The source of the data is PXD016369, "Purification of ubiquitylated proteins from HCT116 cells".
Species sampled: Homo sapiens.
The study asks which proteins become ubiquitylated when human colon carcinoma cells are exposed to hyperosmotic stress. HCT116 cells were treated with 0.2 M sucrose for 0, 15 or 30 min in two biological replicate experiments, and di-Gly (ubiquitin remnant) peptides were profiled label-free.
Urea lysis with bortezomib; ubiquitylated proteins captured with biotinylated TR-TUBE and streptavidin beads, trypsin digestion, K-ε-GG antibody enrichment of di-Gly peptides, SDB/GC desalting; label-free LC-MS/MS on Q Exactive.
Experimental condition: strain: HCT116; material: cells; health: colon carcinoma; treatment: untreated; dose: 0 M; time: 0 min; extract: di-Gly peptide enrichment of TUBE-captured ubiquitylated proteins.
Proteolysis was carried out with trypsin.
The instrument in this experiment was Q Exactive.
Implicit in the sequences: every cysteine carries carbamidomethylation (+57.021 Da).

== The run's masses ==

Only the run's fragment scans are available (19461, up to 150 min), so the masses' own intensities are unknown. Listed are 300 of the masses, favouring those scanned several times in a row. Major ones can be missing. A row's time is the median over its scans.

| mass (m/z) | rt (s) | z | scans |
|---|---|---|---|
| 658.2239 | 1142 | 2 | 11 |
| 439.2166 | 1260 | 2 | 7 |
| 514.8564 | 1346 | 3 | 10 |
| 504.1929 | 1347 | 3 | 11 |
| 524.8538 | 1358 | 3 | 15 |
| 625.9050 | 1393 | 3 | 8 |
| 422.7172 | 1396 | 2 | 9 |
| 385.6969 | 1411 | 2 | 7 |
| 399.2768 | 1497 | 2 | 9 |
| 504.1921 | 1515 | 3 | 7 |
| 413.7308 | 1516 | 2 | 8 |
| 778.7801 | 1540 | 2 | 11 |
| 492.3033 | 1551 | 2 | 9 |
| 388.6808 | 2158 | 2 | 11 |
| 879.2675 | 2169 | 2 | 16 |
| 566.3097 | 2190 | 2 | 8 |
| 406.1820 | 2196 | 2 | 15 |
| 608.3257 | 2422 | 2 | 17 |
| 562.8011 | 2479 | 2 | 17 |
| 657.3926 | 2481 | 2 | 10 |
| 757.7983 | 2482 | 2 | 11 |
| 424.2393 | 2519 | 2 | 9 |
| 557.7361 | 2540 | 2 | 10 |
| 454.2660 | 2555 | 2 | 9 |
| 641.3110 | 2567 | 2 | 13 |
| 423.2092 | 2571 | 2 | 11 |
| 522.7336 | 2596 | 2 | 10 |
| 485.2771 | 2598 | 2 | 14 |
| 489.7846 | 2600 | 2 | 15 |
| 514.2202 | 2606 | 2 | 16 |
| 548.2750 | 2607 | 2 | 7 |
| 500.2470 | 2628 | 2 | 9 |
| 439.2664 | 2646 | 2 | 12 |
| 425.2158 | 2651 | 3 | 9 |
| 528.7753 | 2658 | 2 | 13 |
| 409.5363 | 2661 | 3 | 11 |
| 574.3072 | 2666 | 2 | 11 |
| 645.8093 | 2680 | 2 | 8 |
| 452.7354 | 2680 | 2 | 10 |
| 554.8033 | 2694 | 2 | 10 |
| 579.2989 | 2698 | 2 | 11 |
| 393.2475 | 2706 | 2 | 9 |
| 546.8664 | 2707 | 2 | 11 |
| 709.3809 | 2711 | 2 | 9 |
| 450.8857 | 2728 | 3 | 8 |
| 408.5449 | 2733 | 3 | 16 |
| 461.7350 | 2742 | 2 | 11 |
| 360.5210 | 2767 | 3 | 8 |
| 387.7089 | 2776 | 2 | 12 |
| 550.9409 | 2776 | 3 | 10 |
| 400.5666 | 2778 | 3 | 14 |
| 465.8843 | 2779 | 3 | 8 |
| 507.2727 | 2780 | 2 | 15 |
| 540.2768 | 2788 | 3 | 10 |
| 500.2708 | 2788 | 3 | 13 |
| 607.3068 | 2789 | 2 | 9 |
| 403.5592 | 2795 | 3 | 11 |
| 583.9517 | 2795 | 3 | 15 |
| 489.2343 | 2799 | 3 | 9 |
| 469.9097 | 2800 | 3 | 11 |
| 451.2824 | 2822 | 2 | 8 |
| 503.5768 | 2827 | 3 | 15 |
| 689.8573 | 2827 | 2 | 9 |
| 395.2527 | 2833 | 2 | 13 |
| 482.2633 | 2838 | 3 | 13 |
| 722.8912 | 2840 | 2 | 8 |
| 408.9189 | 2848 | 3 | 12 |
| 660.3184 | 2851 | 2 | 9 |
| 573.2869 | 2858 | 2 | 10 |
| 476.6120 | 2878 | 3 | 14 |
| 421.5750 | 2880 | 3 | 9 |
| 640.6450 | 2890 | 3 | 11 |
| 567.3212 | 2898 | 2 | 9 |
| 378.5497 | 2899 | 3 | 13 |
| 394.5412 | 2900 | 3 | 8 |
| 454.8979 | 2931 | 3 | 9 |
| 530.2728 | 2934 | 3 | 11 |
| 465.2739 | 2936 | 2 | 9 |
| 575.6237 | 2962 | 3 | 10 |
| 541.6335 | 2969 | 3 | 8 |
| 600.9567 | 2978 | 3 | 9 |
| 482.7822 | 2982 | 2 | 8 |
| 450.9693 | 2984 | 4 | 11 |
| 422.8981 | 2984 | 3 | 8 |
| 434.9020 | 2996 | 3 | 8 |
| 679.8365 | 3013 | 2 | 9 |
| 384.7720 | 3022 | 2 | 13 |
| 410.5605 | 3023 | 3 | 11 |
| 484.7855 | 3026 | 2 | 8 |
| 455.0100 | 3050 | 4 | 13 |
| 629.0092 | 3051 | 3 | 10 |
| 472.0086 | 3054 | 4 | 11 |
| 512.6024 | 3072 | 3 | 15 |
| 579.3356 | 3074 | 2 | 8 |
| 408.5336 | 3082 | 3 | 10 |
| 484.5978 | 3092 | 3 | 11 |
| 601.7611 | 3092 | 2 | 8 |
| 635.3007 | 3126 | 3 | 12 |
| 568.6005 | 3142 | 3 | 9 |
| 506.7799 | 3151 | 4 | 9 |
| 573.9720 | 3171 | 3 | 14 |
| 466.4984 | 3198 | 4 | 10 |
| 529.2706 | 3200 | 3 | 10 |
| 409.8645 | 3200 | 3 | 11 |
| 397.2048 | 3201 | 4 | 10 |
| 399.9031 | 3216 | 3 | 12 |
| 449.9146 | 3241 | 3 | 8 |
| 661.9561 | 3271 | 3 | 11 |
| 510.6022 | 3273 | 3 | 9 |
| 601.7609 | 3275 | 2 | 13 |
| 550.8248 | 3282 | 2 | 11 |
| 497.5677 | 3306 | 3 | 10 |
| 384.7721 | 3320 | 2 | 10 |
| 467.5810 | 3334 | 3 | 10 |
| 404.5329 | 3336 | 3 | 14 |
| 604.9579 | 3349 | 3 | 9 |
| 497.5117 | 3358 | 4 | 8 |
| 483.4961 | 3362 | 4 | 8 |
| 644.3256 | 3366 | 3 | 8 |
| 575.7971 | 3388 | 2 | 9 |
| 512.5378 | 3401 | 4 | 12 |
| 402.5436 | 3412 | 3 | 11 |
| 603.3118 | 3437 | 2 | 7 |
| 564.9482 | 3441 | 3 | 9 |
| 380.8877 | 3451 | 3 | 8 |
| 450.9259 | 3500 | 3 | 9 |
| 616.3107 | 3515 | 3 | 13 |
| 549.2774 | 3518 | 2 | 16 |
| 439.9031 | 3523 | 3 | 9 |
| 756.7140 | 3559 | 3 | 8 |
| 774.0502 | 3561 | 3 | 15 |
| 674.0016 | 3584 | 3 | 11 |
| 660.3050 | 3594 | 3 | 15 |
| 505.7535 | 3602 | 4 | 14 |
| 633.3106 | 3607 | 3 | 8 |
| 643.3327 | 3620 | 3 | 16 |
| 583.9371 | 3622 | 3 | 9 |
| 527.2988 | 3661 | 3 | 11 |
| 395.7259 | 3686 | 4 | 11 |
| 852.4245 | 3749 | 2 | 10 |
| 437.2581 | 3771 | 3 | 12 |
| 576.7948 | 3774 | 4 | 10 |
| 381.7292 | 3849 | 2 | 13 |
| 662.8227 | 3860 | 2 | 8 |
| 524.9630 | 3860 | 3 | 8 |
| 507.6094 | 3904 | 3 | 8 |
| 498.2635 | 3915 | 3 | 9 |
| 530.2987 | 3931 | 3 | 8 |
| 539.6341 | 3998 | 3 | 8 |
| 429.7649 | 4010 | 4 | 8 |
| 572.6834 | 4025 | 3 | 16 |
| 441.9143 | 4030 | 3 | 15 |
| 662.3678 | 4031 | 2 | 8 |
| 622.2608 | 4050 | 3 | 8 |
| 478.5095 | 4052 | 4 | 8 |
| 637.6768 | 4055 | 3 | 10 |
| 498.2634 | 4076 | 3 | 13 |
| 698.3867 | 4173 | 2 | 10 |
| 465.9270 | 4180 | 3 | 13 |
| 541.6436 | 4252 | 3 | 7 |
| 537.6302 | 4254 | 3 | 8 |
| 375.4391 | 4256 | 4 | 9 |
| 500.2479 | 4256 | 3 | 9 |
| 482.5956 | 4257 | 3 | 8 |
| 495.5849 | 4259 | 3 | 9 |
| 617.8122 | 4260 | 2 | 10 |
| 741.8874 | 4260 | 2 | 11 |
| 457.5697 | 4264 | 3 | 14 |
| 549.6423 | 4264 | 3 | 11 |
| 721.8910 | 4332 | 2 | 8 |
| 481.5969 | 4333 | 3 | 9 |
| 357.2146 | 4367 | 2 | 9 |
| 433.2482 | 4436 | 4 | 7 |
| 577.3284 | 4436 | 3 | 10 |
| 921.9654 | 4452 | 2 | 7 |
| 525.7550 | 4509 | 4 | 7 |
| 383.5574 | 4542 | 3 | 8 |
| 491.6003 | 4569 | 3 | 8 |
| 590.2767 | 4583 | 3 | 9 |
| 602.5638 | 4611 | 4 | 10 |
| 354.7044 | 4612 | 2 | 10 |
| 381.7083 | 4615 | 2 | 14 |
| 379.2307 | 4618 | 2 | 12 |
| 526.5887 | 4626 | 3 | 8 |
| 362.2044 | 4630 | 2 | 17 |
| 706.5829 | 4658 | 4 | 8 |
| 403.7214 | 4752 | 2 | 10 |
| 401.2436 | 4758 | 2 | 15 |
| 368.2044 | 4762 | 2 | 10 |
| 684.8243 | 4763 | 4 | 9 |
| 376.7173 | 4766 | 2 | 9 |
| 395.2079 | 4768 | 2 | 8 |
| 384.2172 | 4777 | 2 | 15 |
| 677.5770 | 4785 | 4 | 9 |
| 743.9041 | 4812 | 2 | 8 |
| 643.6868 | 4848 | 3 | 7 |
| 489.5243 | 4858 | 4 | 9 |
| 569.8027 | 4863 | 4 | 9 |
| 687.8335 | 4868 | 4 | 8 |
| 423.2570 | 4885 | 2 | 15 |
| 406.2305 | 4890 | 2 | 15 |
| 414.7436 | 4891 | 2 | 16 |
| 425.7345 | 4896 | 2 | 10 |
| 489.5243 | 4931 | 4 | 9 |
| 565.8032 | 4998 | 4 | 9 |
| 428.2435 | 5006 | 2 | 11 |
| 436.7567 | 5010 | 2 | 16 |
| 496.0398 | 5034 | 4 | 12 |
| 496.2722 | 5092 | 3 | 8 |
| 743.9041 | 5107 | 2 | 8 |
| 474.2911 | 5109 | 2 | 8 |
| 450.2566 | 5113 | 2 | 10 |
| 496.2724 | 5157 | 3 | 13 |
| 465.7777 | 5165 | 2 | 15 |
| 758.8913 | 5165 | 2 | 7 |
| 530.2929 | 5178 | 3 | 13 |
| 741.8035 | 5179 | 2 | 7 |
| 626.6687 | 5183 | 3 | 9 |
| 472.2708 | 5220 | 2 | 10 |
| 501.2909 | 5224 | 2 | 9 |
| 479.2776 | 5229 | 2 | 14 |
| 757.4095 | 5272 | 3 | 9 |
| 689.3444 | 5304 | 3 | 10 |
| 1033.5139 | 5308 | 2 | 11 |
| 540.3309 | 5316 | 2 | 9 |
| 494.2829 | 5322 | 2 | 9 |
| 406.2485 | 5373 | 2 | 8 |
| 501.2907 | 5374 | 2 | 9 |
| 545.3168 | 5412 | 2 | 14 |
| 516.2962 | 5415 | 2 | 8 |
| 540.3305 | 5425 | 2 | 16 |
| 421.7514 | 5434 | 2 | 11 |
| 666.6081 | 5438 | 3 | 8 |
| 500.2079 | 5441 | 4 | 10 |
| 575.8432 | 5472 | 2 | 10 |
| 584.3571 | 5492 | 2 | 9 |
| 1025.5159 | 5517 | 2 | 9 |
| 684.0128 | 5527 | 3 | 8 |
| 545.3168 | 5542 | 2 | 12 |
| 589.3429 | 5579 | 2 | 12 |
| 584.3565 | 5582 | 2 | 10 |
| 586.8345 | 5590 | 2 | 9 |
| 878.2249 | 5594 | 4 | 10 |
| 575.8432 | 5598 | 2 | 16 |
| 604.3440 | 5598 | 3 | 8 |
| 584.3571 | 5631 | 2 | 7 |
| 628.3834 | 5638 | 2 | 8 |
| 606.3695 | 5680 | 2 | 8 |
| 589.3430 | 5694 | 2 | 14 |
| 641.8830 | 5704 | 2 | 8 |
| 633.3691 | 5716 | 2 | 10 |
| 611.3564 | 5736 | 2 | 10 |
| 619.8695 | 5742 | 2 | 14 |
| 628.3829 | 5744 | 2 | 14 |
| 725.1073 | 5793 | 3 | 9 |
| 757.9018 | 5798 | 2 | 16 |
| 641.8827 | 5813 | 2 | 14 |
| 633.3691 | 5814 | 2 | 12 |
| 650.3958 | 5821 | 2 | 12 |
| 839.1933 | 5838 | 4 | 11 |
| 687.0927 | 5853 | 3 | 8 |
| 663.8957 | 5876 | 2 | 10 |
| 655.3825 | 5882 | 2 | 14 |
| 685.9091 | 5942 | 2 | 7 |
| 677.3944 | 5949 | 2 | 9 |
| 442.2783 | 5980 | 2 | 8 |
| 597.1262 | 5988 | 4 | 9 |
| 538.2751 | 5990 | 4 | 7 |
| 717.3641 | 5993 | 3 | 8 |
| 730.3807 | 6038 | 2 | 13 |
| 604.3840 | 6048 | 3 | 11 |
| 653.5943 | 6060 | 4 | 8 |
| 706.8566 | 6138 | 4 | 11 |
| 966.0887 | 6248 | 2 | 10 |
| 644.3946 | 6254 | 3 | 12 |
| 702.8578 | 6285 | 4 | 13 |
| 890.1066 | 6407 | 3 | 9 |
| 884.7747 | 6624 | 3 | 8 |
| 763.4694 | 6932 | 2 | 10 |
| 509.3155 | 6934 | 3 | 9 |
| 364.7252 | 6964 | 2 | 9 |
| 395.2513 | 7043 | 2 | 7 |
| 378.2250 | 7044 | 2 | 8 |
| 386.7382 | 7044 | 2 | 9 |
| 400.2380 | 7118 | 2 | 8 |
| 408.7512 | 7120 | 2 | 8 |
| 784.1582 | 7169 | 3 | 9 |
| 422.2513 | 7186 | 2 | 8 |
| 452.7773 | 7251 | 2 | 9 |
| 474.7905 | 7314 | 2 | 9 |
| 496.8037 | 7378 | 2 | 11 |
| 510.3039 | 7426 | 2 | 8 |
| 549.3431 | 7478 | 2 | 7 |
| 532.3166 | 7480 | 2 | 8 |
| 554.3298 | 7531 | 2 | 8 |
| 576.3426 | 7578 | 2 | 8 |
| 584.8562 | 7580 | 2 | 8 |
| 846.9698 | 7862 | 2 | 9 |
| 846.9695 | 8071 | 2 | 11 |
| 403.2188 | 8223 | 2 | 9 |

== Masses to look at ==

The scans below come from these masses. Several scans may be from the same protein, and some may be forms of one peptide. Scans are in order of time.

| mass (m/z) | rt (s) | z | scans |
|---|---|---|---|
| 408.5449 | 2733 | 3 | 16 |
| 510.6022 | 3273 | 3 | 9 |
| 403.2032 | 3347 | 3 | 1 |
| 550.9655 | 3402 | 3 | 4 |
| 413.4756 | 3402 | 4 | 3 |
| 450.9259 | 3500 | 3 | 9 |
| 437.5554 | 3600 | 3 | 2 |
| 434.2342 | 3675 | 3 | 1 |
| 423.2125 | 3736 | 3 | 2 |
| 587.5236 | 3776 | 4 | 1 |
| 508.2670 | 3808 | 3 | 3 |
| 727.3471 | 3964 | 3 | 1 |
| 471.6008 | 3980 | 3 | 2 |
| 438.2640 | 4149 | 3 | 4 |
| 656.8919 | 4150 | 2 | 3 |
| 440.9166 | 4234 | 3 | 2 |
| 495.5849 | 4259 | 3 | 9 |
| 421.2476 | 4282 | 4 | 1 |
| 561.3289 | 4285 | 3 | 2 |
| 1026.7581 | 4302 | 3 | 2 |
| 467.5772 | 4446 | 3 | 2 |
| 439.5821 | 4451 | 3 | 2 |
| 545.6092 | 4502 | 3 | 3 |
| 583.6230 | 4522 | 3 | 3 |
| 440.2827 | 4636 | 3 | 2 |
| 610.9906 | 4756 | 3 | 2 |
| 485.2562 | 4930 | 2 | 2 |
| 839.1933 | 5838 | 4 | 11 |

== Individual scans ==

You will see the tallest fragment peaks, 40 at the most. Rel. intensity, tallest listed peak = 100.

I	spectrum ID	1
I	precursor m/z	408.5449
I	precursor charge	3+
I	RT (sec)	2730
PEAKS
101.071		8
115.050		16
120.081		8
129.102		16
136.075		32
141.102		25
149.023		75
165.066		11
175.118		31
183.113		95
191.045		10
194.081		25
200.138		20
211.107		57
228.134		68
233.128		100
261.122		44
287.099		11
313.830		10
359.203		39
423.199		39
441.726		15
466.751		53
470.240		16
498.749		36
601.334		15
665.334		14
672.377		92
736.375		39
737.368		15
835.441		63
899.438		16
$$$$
Match: LNPYAK[+114.0429]TM[+15.9949]R (99%)
From: Large ribosomal subunit protein uL4 (RPL4, P36578)
Ion assignments: 175.118: y1 | 423.199: y3 | 665.334: y4 | 736.375: y5 | 899.438: y6 | 498.749: y7++ | 228.134: b2 | 359.203: y3-CH4SO | 672.377: y5-CH4SO | 835.441: y6-CH4SO | 466.751: y7-CH4SO++ | 211.107: b2-NH3 | 470.240: b4-H2O | 200.138: a2 | 136.075: immonium Y

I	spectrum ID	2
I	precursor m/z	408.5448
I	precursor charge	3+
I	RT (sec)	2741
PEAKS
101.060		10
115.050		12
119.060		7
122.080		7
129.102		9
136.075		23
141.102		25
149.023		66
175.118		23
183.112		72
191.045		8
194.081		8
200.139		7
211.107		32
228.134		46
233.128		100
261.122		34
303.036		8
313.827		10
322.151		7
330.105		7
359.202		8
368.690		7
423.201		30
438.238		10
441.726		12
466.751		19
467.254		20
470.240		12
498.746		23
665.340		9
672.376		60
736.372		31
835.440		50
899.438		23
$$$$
The same precursor as scan 1 and at about the same time. The peaks in common include scan 1's b2, y1, y3, y4, y5, y6 and y7++.
Match: LNPYAK[+114.0429]TM[+15.9949]R (99%)
From: Large ribosomal subunit protein uL4 (RPL4, P36578)
Ion assignments: 175.118: y1 | 322.151: y2 | 423.201: y3 | 665.340: y4 | 736.372: y5 | 368.690: y5++ | 899.438: y6 | 498.746: y7++ | 228.134: b2 | 359.202: y3-CH4SO | 672.376: y5-CH4SO | 835.440: y6-CH4SO | 466.751: y7-CH4SO++ | 211.107: b2-NH3 | 470.240: b4-H2O | 200.139: a2 | 136.075: immonium Y | 467.254: y7-CH4SO++ M+1

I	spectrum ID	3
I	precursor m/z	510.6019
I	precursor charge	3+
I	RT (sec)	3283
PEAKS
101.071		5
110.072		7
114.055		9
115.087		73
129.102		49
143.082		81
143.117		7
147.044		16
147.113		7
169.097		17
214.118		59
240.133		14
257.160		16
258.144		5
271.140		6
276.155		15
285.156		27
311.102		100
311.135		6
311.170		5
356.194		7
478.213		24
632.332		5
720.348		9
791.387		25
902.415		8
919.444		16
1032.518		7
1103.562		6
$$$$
Match: AAAAAAALQAK[+114.0429]SDEK (99%)
From: Large ribosomal subunit protein uL4 (RPL4, P36578)
Ion assignments: 147.113: y1 | 276.155: y2 | 478.213: y4 | 720.348: y5 | 791.387: y6 | 919.444: y7 | 1032.518: y8 | 1103.562: y9 | 143.082: b2 | 214.118: b3 | 285.156: b4 | 356.194: b5 | 129.102: y1-H2O | 258.144: y2-H2O | 902.415: y7-NH3 | 115.087: a2 | 257.160: a4 | 101.071: immonium Q

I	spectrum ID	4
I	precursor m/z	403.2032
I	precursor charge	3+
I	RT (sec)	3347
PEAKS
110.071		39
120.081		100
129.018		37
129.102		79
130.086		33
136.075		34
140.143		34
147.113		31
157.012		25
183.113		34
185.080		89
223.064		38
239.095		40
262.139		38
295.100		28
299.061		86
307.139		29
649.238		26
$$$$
Match: no peptide assigned

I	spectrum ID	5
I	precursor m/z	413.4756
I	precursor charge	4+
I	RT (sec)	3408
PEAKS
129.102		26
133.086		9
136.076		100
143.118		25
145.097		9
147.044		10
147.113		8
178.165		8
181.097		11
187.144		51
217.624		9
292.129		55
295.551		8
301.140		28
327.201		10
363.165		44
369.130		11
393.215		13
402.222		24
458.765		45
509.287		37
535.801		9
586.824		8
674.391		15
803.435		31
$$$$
Match: YQAVTATLEEK[+114.0429]RK (95%); or YQAVTATLEEKRK[+114.0429] (5%)
From: Large ribosomal subunit protein uL13 (RPL13A, P40429) (or a close relative)
Ion assignments under the best match: 147.113: y1 | 674.391: y4 | 803.435: y5 | 402.222: y5++ | 458.765: y6++ | 509.287: y7++ | 292.129: b2 | 363.165: b3 | 129.102: y1-H2O | 393.215: y5-H2O++ | 535.801: y8-H2O++ | 586.824: y9-NH3++ | 136.076: immonium Y

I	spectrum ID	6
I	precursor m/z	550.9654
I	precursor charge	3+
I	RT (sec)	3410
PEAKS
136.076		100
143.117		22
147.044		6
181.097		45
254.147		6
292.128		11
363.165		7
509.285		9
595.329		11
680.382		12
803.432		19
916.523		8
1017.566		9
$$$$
The same neutral mass as scan 5, at another charge and at about the same time. Shared peaks include that scan's b2, b3, y5 and y7++.
Match: YQAVTATLEEK[+114.0429]RK (98%)
From: Large ribosomal subunit protein uL13 (RPL13A, P40429) (or a close relative)
Ion assignments: 803.432: y5 | 916.523: y6 | 1017.566: y7 | 509.285: y7++ | 595.329: y9++ | 680.382: y11++ | 292.128: b2 | 363.165: b3 | 136.076: immonium Y

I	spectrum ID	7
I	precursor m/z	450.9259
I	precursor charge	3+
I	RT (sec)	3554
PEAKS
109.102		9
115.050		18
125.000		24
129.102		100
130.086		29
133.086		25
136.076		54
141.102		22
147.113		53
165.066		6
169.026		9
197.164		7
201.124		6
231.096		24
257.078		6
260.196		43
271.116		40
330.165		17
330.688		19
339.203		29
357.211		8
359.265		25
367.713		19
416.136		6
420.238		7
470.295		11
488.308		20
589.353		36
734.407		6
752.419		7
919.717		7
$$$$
Match: KIDK[+114.0429]YTEVLK (85%); or K[+114.0429]IDKYTEVLK (15%)
From: Large ribosomal subunit protein uL13 (RPL13A, P40429)
Ion assignments under the best match: 147.113: y1 | 260.196: y2 | 359.265: y3 | 488.308: y4 | 589.353: y5 | 752.419: y6 | 357.211: b3 | 129.102: y1-H2O | 130.086: y1-NH3 | 470.295: y4-H2O | 734.407: y6-H2O | 339.203: b3-H2O | 231.096: internal TE | 330.165: internal TEV | 136.076: immonium Y

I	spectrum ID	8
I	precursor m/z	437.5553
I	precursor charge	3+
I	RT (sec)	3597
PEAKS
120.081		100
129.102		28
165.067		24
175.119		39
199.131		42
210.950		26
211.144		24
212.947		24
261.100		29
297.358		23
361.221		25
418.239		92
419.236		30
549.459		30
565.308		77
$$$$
Match: M[+15.9949]LGK[+114.0429]GEFGSVR (90%)
From: Tyrosine-protein kinase receptor TYRO3 (TYRO3, Q06418)
Ion assignments: 175.119: y1 | 361.221: y3 | 418.239: y4 | 565.308: y5 | 120.081: immonium F

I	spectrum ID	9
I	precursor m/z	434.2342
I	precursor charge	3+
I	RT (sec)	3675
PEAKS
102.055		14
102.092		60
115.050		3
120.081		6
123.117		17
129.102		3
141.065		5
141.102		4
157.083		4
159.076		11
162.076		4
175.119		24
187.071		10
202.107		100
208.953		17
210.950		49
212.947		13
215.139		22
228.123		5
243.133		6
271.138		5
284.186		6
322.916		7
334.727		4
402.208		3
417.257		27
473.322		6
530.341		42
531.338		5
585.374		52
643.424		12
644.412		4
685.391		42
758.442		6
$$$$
Match: LEGENDLLK[+114.0429]R (99%)
From: Calcium-binding and coiled-coil domain-containing protein 2 (CALCOCO2, Q13137)
Ion assignments: 175.119: y1 | 417.257: y2 | 530.341: y3 | 643.424: y4 | 243.133: b2 | 215.139: a2 | 102.055: immonium E

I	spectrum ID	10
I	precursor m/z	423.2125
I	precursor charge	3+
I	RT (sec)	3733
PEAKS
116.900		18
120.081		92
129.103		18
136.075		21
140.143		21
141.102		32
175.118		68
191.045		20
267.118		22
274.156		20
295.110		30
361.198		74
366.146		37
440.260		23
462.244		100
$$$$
Match: M[+15.9949]FAPTK[+114.0429]TWR (99%)
From: Large ribosomal subunit protein uL4 (RPL4, P36578)
Ion assignments: 175.118: y1 | 361.198: y2 | 462.244: y3 | 295.110: b2 | 366.146: b3 | 267.118: a2 | 120.081: immonium F

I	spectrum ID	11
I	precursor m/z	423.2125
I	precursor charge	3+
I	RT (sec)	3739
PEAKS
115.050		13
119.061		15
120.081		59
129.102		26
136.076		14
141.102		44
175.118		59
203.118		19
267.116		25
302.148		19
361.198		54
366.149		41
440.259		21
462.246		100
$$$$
The same precursor as scan 10 and at about the same time. Shared peaks include that scan's b3, y1, y2 and y3.
Match: M[+15.9949]FAPTK[+114.0429]TWR (95%)
From: Large ribosomal subunit protein uL4 (RPL4, P36578)
Ion assignments: 175.118: y1 | 361.198: y2 | 462.246: y3 | 366.149: b3 | 302.148: b3-CH4SO | 267.116: a2 | 120.081: immonium F

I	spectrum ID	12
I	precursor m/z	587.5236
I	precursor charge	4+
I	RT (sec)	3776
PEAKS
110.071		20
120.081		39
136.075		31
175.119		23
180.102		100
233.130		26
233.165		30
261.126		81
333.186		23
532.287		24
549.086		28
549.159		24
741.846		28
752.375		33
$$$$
Match: IM[+15.9949]LFTNEDNPHGNDSAK[+114.0429]ASR (60%)
From: X-ray repair cross-complementing protein 6 (XRCC6, P12956), if the peptide is right
Ion assignments: 175.119: y1 | 333.186: y3 | 741.846: y13++ | 261.126: b2 | 233.130: a2 | 110.071: immonium H | 120.081: immonium F

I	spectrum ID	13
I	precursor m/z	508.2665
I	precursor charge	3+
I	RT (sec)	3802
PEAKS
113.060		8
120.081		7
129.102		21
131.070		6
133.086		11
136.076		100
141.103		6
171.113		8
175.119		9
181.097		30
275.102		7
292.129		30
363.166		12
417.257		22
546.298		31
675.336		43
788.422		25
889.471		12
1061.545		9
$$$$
Relative to scan 5, this peptide measures about 128.10 Da lighter. Recurring here: that scan's b2 and b3. Shifted by that mass: scan 5's y4 to 546.298 (y3 here), y5 to 675.336 (y4 here).
Match: YQAVTATLEEK[+114.0429]R (99%)
From: Large ribosomal subunit protein uL13 (RPL13A, P40429) (or a close relative)
Ion assignments: 175.119: y1 | 417.257: y2 | 546.298: y3 | 675.336: y4 | 788.422: y5 | 889.471: y6 | 1061.545: y8 | 292.129: b2 | 363.166: b3 | 275.102: b2-NH3 | 171.113: internal AV | 136.076: immonium Y

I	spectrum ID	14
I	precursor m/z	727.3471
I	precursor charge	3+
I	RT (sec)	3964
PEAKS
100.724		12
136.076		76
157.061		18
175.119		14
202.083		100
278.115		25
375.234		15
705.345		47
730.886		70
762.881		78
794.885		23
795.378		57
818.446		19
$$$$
Match: SNYNLPM[+15.9949]HK[+114.0429]M[+15.9949]INTDLSR (90%)
From: Large ribosomal subunit protein uL4 (RPL4, P36578)
Ion assignments: 175.119: y1 | 375.234: y3 | 705.345: y6 | 818.446: y7 | 794.885: y12++ | 202.083: b2 | 795.378: b12++ | 762.881: y12-CH4SO++ | 278.115: internal NY | 136.076: immonium Y

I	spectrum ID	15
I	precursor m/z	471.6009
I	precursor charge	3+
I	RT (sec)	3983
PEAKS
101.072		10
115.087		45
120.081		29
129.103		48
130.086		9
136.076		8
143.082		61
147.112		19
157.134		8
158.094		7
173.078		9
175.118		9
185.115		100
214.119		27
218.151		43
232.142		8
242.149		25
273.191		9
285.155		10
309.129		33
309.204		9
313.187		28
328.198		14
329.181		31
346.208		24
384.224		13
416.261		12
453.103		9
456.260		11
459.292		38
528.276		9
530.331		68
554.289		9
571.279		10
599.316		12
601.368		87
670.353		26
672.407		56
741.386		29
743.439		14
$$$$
Match: VDK[+114.0429]AAAAAAALQAK (99%)
From: Large ribosomal subunit protein uL4 (RPL4, P36578)
Ion assignments: 147.112: y1 | 218.151: y2 | 346.208: y3 | 459.292: y4 | 530.331: y5 | 601.368: y6 | 672.407: y7 | 743.439: y8 | 528.276: b4 | 599.316: b5 | 670.353: b6 | 741.386: b7 | 129.103: y1-H2O | 130.086: y1-NH3 | 329.181: y3-NH3 | 328.198: y7-NH3++ | 115.087: internal AA-CO | 143.082: internal AA | 214.119: internal AAA | 242.149: internal LQ | 285.155: internal AAAA | 313.187: internal ALQ | 384.224: internal AALQ | 456.260: internal K[+114.0429]AAA | 101.072: immonium Q

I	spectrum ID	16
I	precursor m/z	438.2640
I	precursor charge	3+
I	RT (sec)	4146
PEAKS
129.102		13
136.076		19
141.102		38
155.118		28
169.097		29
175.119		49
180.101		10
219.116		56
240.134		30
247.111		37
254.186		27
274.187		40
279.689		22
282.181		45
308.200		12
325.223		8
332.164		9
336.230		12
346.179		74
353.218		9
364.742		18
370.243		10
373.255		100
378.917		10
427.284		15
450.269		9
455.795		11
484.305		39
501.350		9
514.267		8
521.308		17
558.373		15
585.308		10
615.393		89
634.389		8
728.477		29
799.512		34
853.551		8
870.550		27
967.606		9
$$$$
Match: M[+15.9949]VVPAALK[+114.0429]VVR (99%)
From: Large ribosomal subunit protein uL13 (RPL13A, P40429) (or a close relative)
Ion assignments: 175.119: y1 | 274.187: y2 | 373.255: y3 | 615.393: y4 | 308.200: y4++ | 728.477: y5 | 364.742: y5++ | 799.512: y6 | 870.550: y7 | 967.606: y8 | 484.305: y8++ | 247.111: b2 | 346.179: b3 | 514.267: b5 | 585.308: b6 | 282.181: b3-CH4SO | 450.269: b5-CH4SO | 521.308: b6-CH4SO | 634.389: b7-CH4SO | 219.116: a2 | 141.102: internal PA-CO | 169.097: internal PA | 240.134: internal PAA | 353.218: internal PAAL

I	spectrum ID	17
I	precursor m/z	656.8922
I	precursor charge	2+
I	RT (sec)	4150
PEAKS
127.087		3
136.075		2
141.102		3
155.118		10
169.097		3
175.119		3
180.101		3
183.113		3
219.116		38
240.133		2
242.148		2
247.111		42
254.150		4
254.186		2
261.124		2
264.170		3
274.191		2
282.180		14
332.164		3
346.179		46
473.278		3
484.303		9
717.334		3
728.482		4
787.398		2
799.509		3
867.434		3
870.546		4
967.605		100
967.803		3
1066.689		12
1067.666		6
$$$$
Same neutral mass as scan 16, in a different charge state and at about the same time. Recurring here: scan 16's b3, y1, y2, y5, y6, y7, y8 and y8++.
Match: M[+15.9949]VVPAALK[+114.0429]VVR (99%)
From: Large ribosomal subunit protein uL13 (RPL13A, P40429) (or a close relative)
Ion assignments: 175.119: y1 | 274.191: y2 | 728.482: y5 | 799.509: y6 | 870.546: y7 | 967.605: y8 | 484.303: y8++ | 1066.689: y9 | 247.111: b2 | 346.179: b3 | 183.113: b2-CH4SO | 282.180: b3-CH4SO | 219.116: a2 | 141.102: internal PA-CO | 169.097: internal PA | 240.133: internal PAA

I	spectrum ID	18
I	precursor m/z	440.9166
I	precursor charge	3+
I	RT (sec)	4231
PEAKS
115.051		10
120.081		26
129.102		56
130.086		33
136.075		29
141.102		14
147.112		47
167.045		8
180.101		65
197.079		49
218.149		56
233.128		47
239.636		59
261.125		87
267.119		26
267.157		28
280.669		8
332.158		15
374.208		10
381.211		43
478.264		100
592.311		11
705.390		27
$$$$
Match: IM[+15.9949]LK[+114.0429]LNPYAK (99%)
From: Large ribosomal subunit protein uL4 (RPL4, P36578)
Ion assignments: 147.112: y1 | 218.149: y2 | 381.211: y3 | 478.264: y4 | 239.636: y4++ | 592.311: y5 | 705.390: y6 | 261.125: b2 | 374.208: b3 | 129.102: y1-H2O | 130.086: y1-NH3 | 233.128: a2 | 332.158: internal PYA | 136.075: immonium Y

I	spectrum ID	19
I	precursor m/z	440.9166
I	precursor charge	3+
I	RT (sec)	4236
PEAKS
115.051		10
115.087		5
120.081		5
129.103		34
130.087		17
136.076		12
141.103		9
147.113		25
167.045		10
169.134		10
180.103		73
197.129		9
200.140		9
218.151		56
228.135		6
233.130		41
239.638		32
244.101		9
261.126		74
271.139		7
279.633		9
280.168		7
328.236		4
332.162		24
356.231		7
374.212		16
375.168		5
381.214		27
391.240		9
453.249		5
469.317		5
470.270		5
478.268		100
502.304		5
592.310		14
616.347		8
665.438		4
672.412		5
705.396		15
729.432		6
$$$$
The same precursor as scan 18 and at about the same time. Recurring here: that scan's b3, y1, y2, y3, y4, y4++, y5 and y6.
Match: IM[+15.9949]LK[+114.0429]LNPYAK (99%)
From: Large ribosomal subunit protein uL4 (RPL4, P36578)
Ion assignments: 147.113: y1 | 218.151: y2 | 381.214: y3 | 478.268: y4 | 239.638: y4++ | 592.310: y5 | 705.396: y6 | 261.126: b2 | 374.212: b3 | 616.347: b4 | 729.432: b5 | 129.103: y1-H2O | 130.087: y1-NH3 | 200.140: y2-H2O | 197.129: b2-CH4SO | 665.438: b5-CH4SO | 233.130: a2 | 228.135: internal LN | 328.236: internal LK[+114.0429]-CO | 332.162: internal PYA | 356.231: internal LK[+114.0429] | 375.168: internal NPY | 469.317: internal LK[+114.0429]L | 470.270: internal K[+114.0429]LN | 136.076: immonium Y

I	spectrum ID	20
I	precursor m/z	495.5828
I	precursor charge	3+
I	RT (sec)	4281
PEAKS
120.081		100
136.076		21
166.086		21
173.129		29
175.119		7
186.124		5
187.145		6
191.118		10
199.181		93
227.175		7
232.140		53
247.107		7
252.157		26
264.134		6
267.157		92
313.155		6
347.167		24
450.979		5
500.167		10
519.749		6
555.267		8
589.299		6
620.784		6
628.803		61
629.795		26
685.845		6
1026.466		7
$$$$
Match: no confident match

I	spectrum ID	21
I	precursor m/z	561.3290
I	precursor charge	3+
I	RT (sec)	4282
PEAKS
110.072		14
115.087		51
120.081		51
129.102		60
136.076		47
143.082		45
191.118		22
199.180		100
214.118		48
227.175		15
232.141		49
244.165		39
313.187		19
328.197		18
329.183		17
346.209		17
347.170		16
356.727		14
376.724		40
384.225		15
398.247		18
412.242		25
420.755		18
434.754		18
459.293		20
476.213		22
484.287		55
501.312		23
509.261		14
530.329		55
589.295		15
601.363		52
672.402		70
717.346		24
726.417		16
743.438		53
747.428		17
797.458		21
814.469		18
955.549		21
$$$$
Compared with scan 15, the neutral mass is about 269.18 Da heavier. The peaks in common include scan 15's y3, y4, y5, y6, y7 and y8. Shifted by that mass: that scan's b4 to 797.458 (b6 here).
Match: LRVDK[+114.0429]AAAAAAALQAK (99%)
From: Large ribosomal subunit protein uL4 (RPL4, P36578)
Ion assignments: 346.209: y3 | 459.293: y4 | 530.329: y5 | 601.363: y6 | 672.402: y7 | 743.438: y8 | 814.469: y9 | 484.287: b4 | 726.417: b5 | 797.458: b6 | 434.754: b7++ | 129.102: y1-H2O | 329.183: y3-NH3 | 328.197: y7-NH3++ | 214.118: internal AAA | 313.187: internal ALQ | 384.225: internal AALQ

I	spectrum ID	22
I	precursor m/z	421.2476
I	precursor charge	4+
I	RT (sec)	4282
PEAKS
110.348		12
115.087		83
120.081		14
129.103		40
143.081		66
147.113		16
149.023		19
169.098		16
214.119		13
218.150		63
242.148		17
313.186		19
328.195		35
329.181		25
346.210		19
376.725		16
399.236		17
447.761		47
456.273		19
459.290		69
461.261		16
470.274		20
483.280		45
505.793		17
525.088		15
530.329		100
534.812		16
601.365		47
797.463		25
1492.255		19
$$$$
Same neutral mass as scan 21, in a different charge state and at about the same time. The peaks in common include scan 21's b6, y3, y4, y5 and y6.
Match: LRVDK[+114.0429]AAAAAAALQAK (99%)
From: Large ribosomal subunit protein uL4 (RPL4, P36578)
Ion assignments: 147.113: y1 | 218.150: y2 | 346.210: y3 | 459.290: y4 | 530.329: y5 | 601.365: y6 | 797.463: b6 | 399.236: b6++ | 470.274: b8++ | 505.793: b9++ | 129.103: y1-H2O | 329.181: y3-NH3 | 328.195: y7-NH3++ | 461.261: b8-H2O++ | 115.087: internal AA-CO | 143.081: internal AA | 214.119: internal AAA | 242.148: internal LQ | 313.186: internal ALQ

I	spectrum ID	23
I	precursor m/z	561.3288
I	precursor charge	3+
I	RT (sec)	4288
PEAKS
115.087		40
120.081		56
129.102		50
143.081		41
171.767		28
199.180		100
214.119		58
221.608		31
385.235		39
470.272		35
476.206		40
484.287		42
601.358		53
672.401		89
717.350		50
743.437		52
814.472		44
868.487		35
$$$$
The same precursor as scan 21 and at about the same time. The peaks in common include that scan's b4, y6, y7, y8 and y9.
Match: LRVDK[+114.0429]AAAAAAALQAK (90%)
From: Large ribosomal subunit protein uL4 (RPL4, P36578)
Ion assignments: 601.358: y6 | 672.401: y7 | 743.437: y8 | 814.472: y9 | 484.287: b4 | 868.487: b7 | 470.272: b8++ | 129.102: y1-H2O | 214.119: internal AAA

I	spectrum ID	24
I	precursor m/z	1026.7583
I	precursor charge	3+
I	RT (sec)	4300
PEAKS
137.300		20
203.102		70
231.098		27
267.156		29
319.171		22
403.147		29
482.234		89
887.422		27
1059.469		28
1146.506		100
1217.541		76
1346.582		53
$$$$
Match: TEGDEEAEEEQEENLEASGDYK[+114.0429]YSGR (90%)
From: X-ray repair cross-complementing protein 6 (XRCC6, P12956)
Ion assignments: 319.171: y3 | 482.234: y4 | 887.422: y6 | 1059.469: y8 | 1146.506: y9 | 1217.541: y10 | 1346.582: y11 | 231.098: b2 | 403.147: b4 | 203.102: a2

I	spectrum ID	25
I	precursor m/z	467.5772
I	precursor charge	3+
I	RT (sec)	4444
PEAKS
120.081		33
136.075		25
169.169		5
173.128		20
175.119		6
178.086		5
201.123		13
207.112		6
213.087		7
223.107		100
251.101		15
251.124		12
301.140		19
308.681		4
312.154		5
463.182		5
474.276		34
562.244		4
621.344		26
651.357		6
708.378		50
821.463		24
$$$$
Match: SYETVLSFGK[+114.0429]R (99%)
From: Receptor expression-enhancing protein 4 (REEP4, Q9H6H4)
Ion assignments: 175.119: y1 | 474.276: y3 | 621.344: y4 | 708.378: y5 | 821.463: y6 | 251.101: b2 | 463.182: b4-H2O | 562.244: b5-H2O | 223.107: a2 | 173.128: internal TV-CO | 201.123: internal TV | 120.081: immonium F | 136.075: immonium Y

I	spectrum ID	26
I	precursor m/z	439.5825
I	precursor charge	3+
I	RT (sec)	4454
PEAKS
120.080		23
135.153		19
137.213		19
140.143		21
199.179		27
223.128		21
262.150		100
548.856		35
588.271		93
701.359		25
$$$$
Match: IIFK[+114.0429]LPNDSR (90%)
From: FAS-associated factor 2 (FAF2, Q96CS3)
Ion assignments: 262.150: y2 | 588.271: y5 | 701.359: y6 | 199.179: a2 | 120.080: immonium F

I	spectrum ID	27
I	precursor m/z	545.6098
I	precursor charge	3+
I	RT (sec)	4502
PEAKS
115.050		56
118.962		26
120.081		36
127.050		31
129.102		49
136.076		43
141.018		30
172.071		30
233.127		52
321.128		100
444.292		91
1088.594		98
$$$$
Match: GGGDPYSDLSK[+114.0429]GVLR (90%)
From: Metal transporter CNNM3 (CNNM3, Q8NE01)
Ion assignments: 444.292: y4 | 1088.594: y9 | 115.050: b2 | 172.071: b3 | 136.076: immonium Y

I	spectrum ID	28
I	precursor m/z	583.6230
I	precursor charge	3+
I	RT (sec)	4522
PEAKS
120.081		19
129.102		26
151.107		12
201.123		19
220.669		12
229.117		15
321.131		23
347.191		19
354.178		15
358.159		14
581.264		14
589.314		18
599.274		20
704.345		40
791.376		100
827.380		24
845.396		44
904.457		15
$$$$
Match: EK[+114.0429]GSTLDLSDLEAEK (90%)
From: Stearoyl-CoA desaturase (SCD, O00767)
Ion assignments: 347.191: y3 | 589.314: y5 | 704.345: y6 | 791.376: y7 | 904.457: y8 | 845.396: b7 | 129.102: y1-H2O | 354.178: b2-H2O | 599.274: b5-H2O | 827.380: b7-H2O | 201.123: internal LS | 229.117: internal LD | 358.159: internal DLE

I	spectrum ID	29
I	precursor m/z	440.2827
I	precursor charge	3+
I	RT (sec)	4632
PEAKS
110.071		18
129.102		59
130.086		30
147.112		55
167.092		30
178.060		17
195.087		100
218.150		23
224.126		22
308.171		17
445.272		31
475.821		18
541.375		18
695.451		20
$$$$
Match: GHLLGRLAAIVAK (90%)
From: Large ribosomal subunit protein uL13 (RPL13A, P40429)
Ion assignments: 147.112: y1 | 218.150: y2 | 195.087: b2 | 308.171: b3 | 445.272: b9++ | 129.102: y1-H2O | 130.086: y1-NH3 | 167.092: a2 | 110.071: immonium H

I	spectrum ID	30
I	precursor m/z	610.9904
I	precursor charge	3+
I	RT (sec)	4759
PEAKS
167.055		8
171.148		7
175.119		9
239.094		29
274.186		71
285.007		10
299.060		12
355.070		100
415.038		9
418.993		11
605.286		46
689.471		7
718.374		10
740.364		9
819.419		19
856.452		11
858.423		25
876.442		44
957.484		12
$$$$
Match: ENK[+114.0429]TAVVVGTITDDVR (90%)
From: Large ribosomal subunit protein eL18 (RPL18, Q07020)
Ion assignments: 175.119: y1 | 274.186: y2 | 605.286: y5 | 718.374: y6 | 819.419: y7 | 876.442: y8 | 856.452: b7 | 858.423: y8-H2O

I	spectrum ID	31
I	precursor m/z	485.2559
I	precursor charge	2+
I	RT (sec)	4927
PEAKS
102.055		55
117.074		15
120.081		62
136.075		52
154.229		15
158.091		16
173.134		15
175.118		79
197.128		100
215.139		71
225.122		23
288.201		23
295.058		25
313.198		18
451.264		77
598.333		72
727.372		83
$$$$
Match: unknown

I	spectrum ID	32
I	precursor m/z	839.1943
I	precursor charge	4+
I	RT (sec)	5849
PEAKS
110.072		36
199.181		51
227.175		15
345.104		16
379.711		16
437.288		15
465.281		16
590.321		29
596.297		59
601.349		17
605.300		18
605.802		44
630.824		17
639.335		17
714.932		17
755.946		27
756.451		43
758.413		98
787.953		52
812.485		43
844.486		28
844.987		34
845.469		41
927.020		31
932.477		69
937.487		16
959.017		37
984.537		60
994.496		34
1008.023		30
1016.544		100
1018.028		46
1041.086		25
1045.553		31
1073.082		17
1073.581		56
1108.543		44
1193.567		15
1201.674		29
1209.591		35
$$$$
Match: no reliable match

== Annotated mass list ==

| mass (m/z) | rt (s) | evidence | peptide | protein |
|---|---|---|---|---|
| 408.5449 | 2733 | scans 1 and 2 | LNPYAK[+114.0429]TM[+15.9949]R | RPL4 |
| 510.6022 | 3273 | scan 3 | AAAAAAALQAK[+114.0429]SDEK | RPL4 |
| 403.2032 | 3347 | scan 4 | no label | - |
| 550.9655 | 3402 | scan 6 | YQAVTATLEEK[+114.0429]RK | RPL13A (or a close relative) |
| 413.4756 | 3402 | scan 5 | YQAVTATLEEK[+114.0429]RK (site uncertain) | RPL13A (or a close relative) |
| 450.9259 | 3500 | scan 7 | KIDK[+114.0429]YTEVLK (site uncertain) | RPL13A |
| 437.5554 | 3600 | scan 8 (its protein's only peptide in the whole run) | M[+15.9949]LGK[+114.0429]GEFGSVR | TYRO3 (rests on one peptide) |
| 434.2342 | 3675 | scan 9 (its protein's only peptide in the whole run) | LEGENDLLK[+114.0429]R | CALCOCO2 (rests on one peptide) |
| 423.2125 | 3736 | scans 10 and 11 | M[+15.9949]FAPTK[+114.0429]TWR | RPL4 |
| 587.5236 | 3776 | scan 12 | IM[+15.9949]LFTNEDNPHGNDSAK[+114.0429]ASR (uncertain) | XRCC6, if the peptide is right |
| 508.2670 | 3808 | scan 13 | YQAVTATLEEK[+114.0429]R | RPL13A (or a close relative) |
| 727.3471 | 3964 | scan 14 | SNYNLPM[+15.9949]HK[+114.0429]M[+15.9949]INTDLSR | RPL4 |
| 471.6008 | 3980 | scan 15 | VDK[+114.0429]AAAAAAALQAK | RPL4 |
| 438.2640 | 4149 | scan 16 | M[+15.9949]VVPAALK[+114.0429]VVR | RPL13A (or a close relative) |
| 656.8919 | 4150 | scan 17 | M[+15.9949]VVPAALK[+114.0429]VVR | RPL13A (or a close relative) |
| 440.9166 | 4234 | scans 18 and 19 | IM[+15.9949]LK[+114.0429]LNPYAK | RPL4 |
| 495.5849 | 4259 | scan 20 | no label | - |
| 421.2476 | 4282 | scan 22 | LRVDK[+114.0429]AAAAAAALQAK | RPL4 |
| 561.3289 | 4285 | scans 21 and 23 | LRVDK[+114.0429]AAAAAAALQAK | RPL4 |
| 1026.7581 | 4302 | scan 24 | TEGDEEAEEEQEENLEASGDYK[+114.0429]YSGR | XRCC6 |
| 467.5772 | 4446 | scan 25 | SYETVLSFGK[+114.0429]R | REEP4 |
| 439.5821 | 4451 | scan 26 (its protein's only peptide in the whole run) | IIFK[+114.0429]LPNDSR | FAF2 (rests on one peptide) |
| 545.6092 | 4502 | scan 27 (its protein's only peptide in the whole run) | GGGDPYSDLSK[+114.0429]GVLR | CNNM3 (rests on one peptide) |
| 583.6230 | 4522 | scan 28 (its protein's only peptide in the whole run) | EK[+114.0429]GSTLDLSDLEAEK | SCD (rests on one peptide) |
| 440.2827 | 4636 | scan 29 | GHLLGRLAAIVAK | RPL13A |
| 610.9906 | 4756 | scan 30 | ENK[+114.0429]TAVVVGTITDDVR | RPL18 |
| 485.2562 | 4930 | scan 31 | no label | - |
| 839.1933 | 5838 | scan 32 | no label | - |

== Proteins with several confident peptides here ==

- Scans 1, 2, 3, 10, 11, 14, 15, 18, 19, 21, 22 and 23: 7 peptides of Large ribosomal subunit protein uL4 (RPL4, P36578). These scans cover residues 101-109, 275-291, 324-336 and 349-368 of its 427 residues.
- Scans 5, 6, 7, 13, 16, 17 and 29: 5 peptides of Large ribosomal subunit protein uL13 (RPL13A, P40429). These scans cover residues 13-25, 118-128, 149-161 and 188-197 of its 203 residues. 3 of the peptides could also come from a close relative.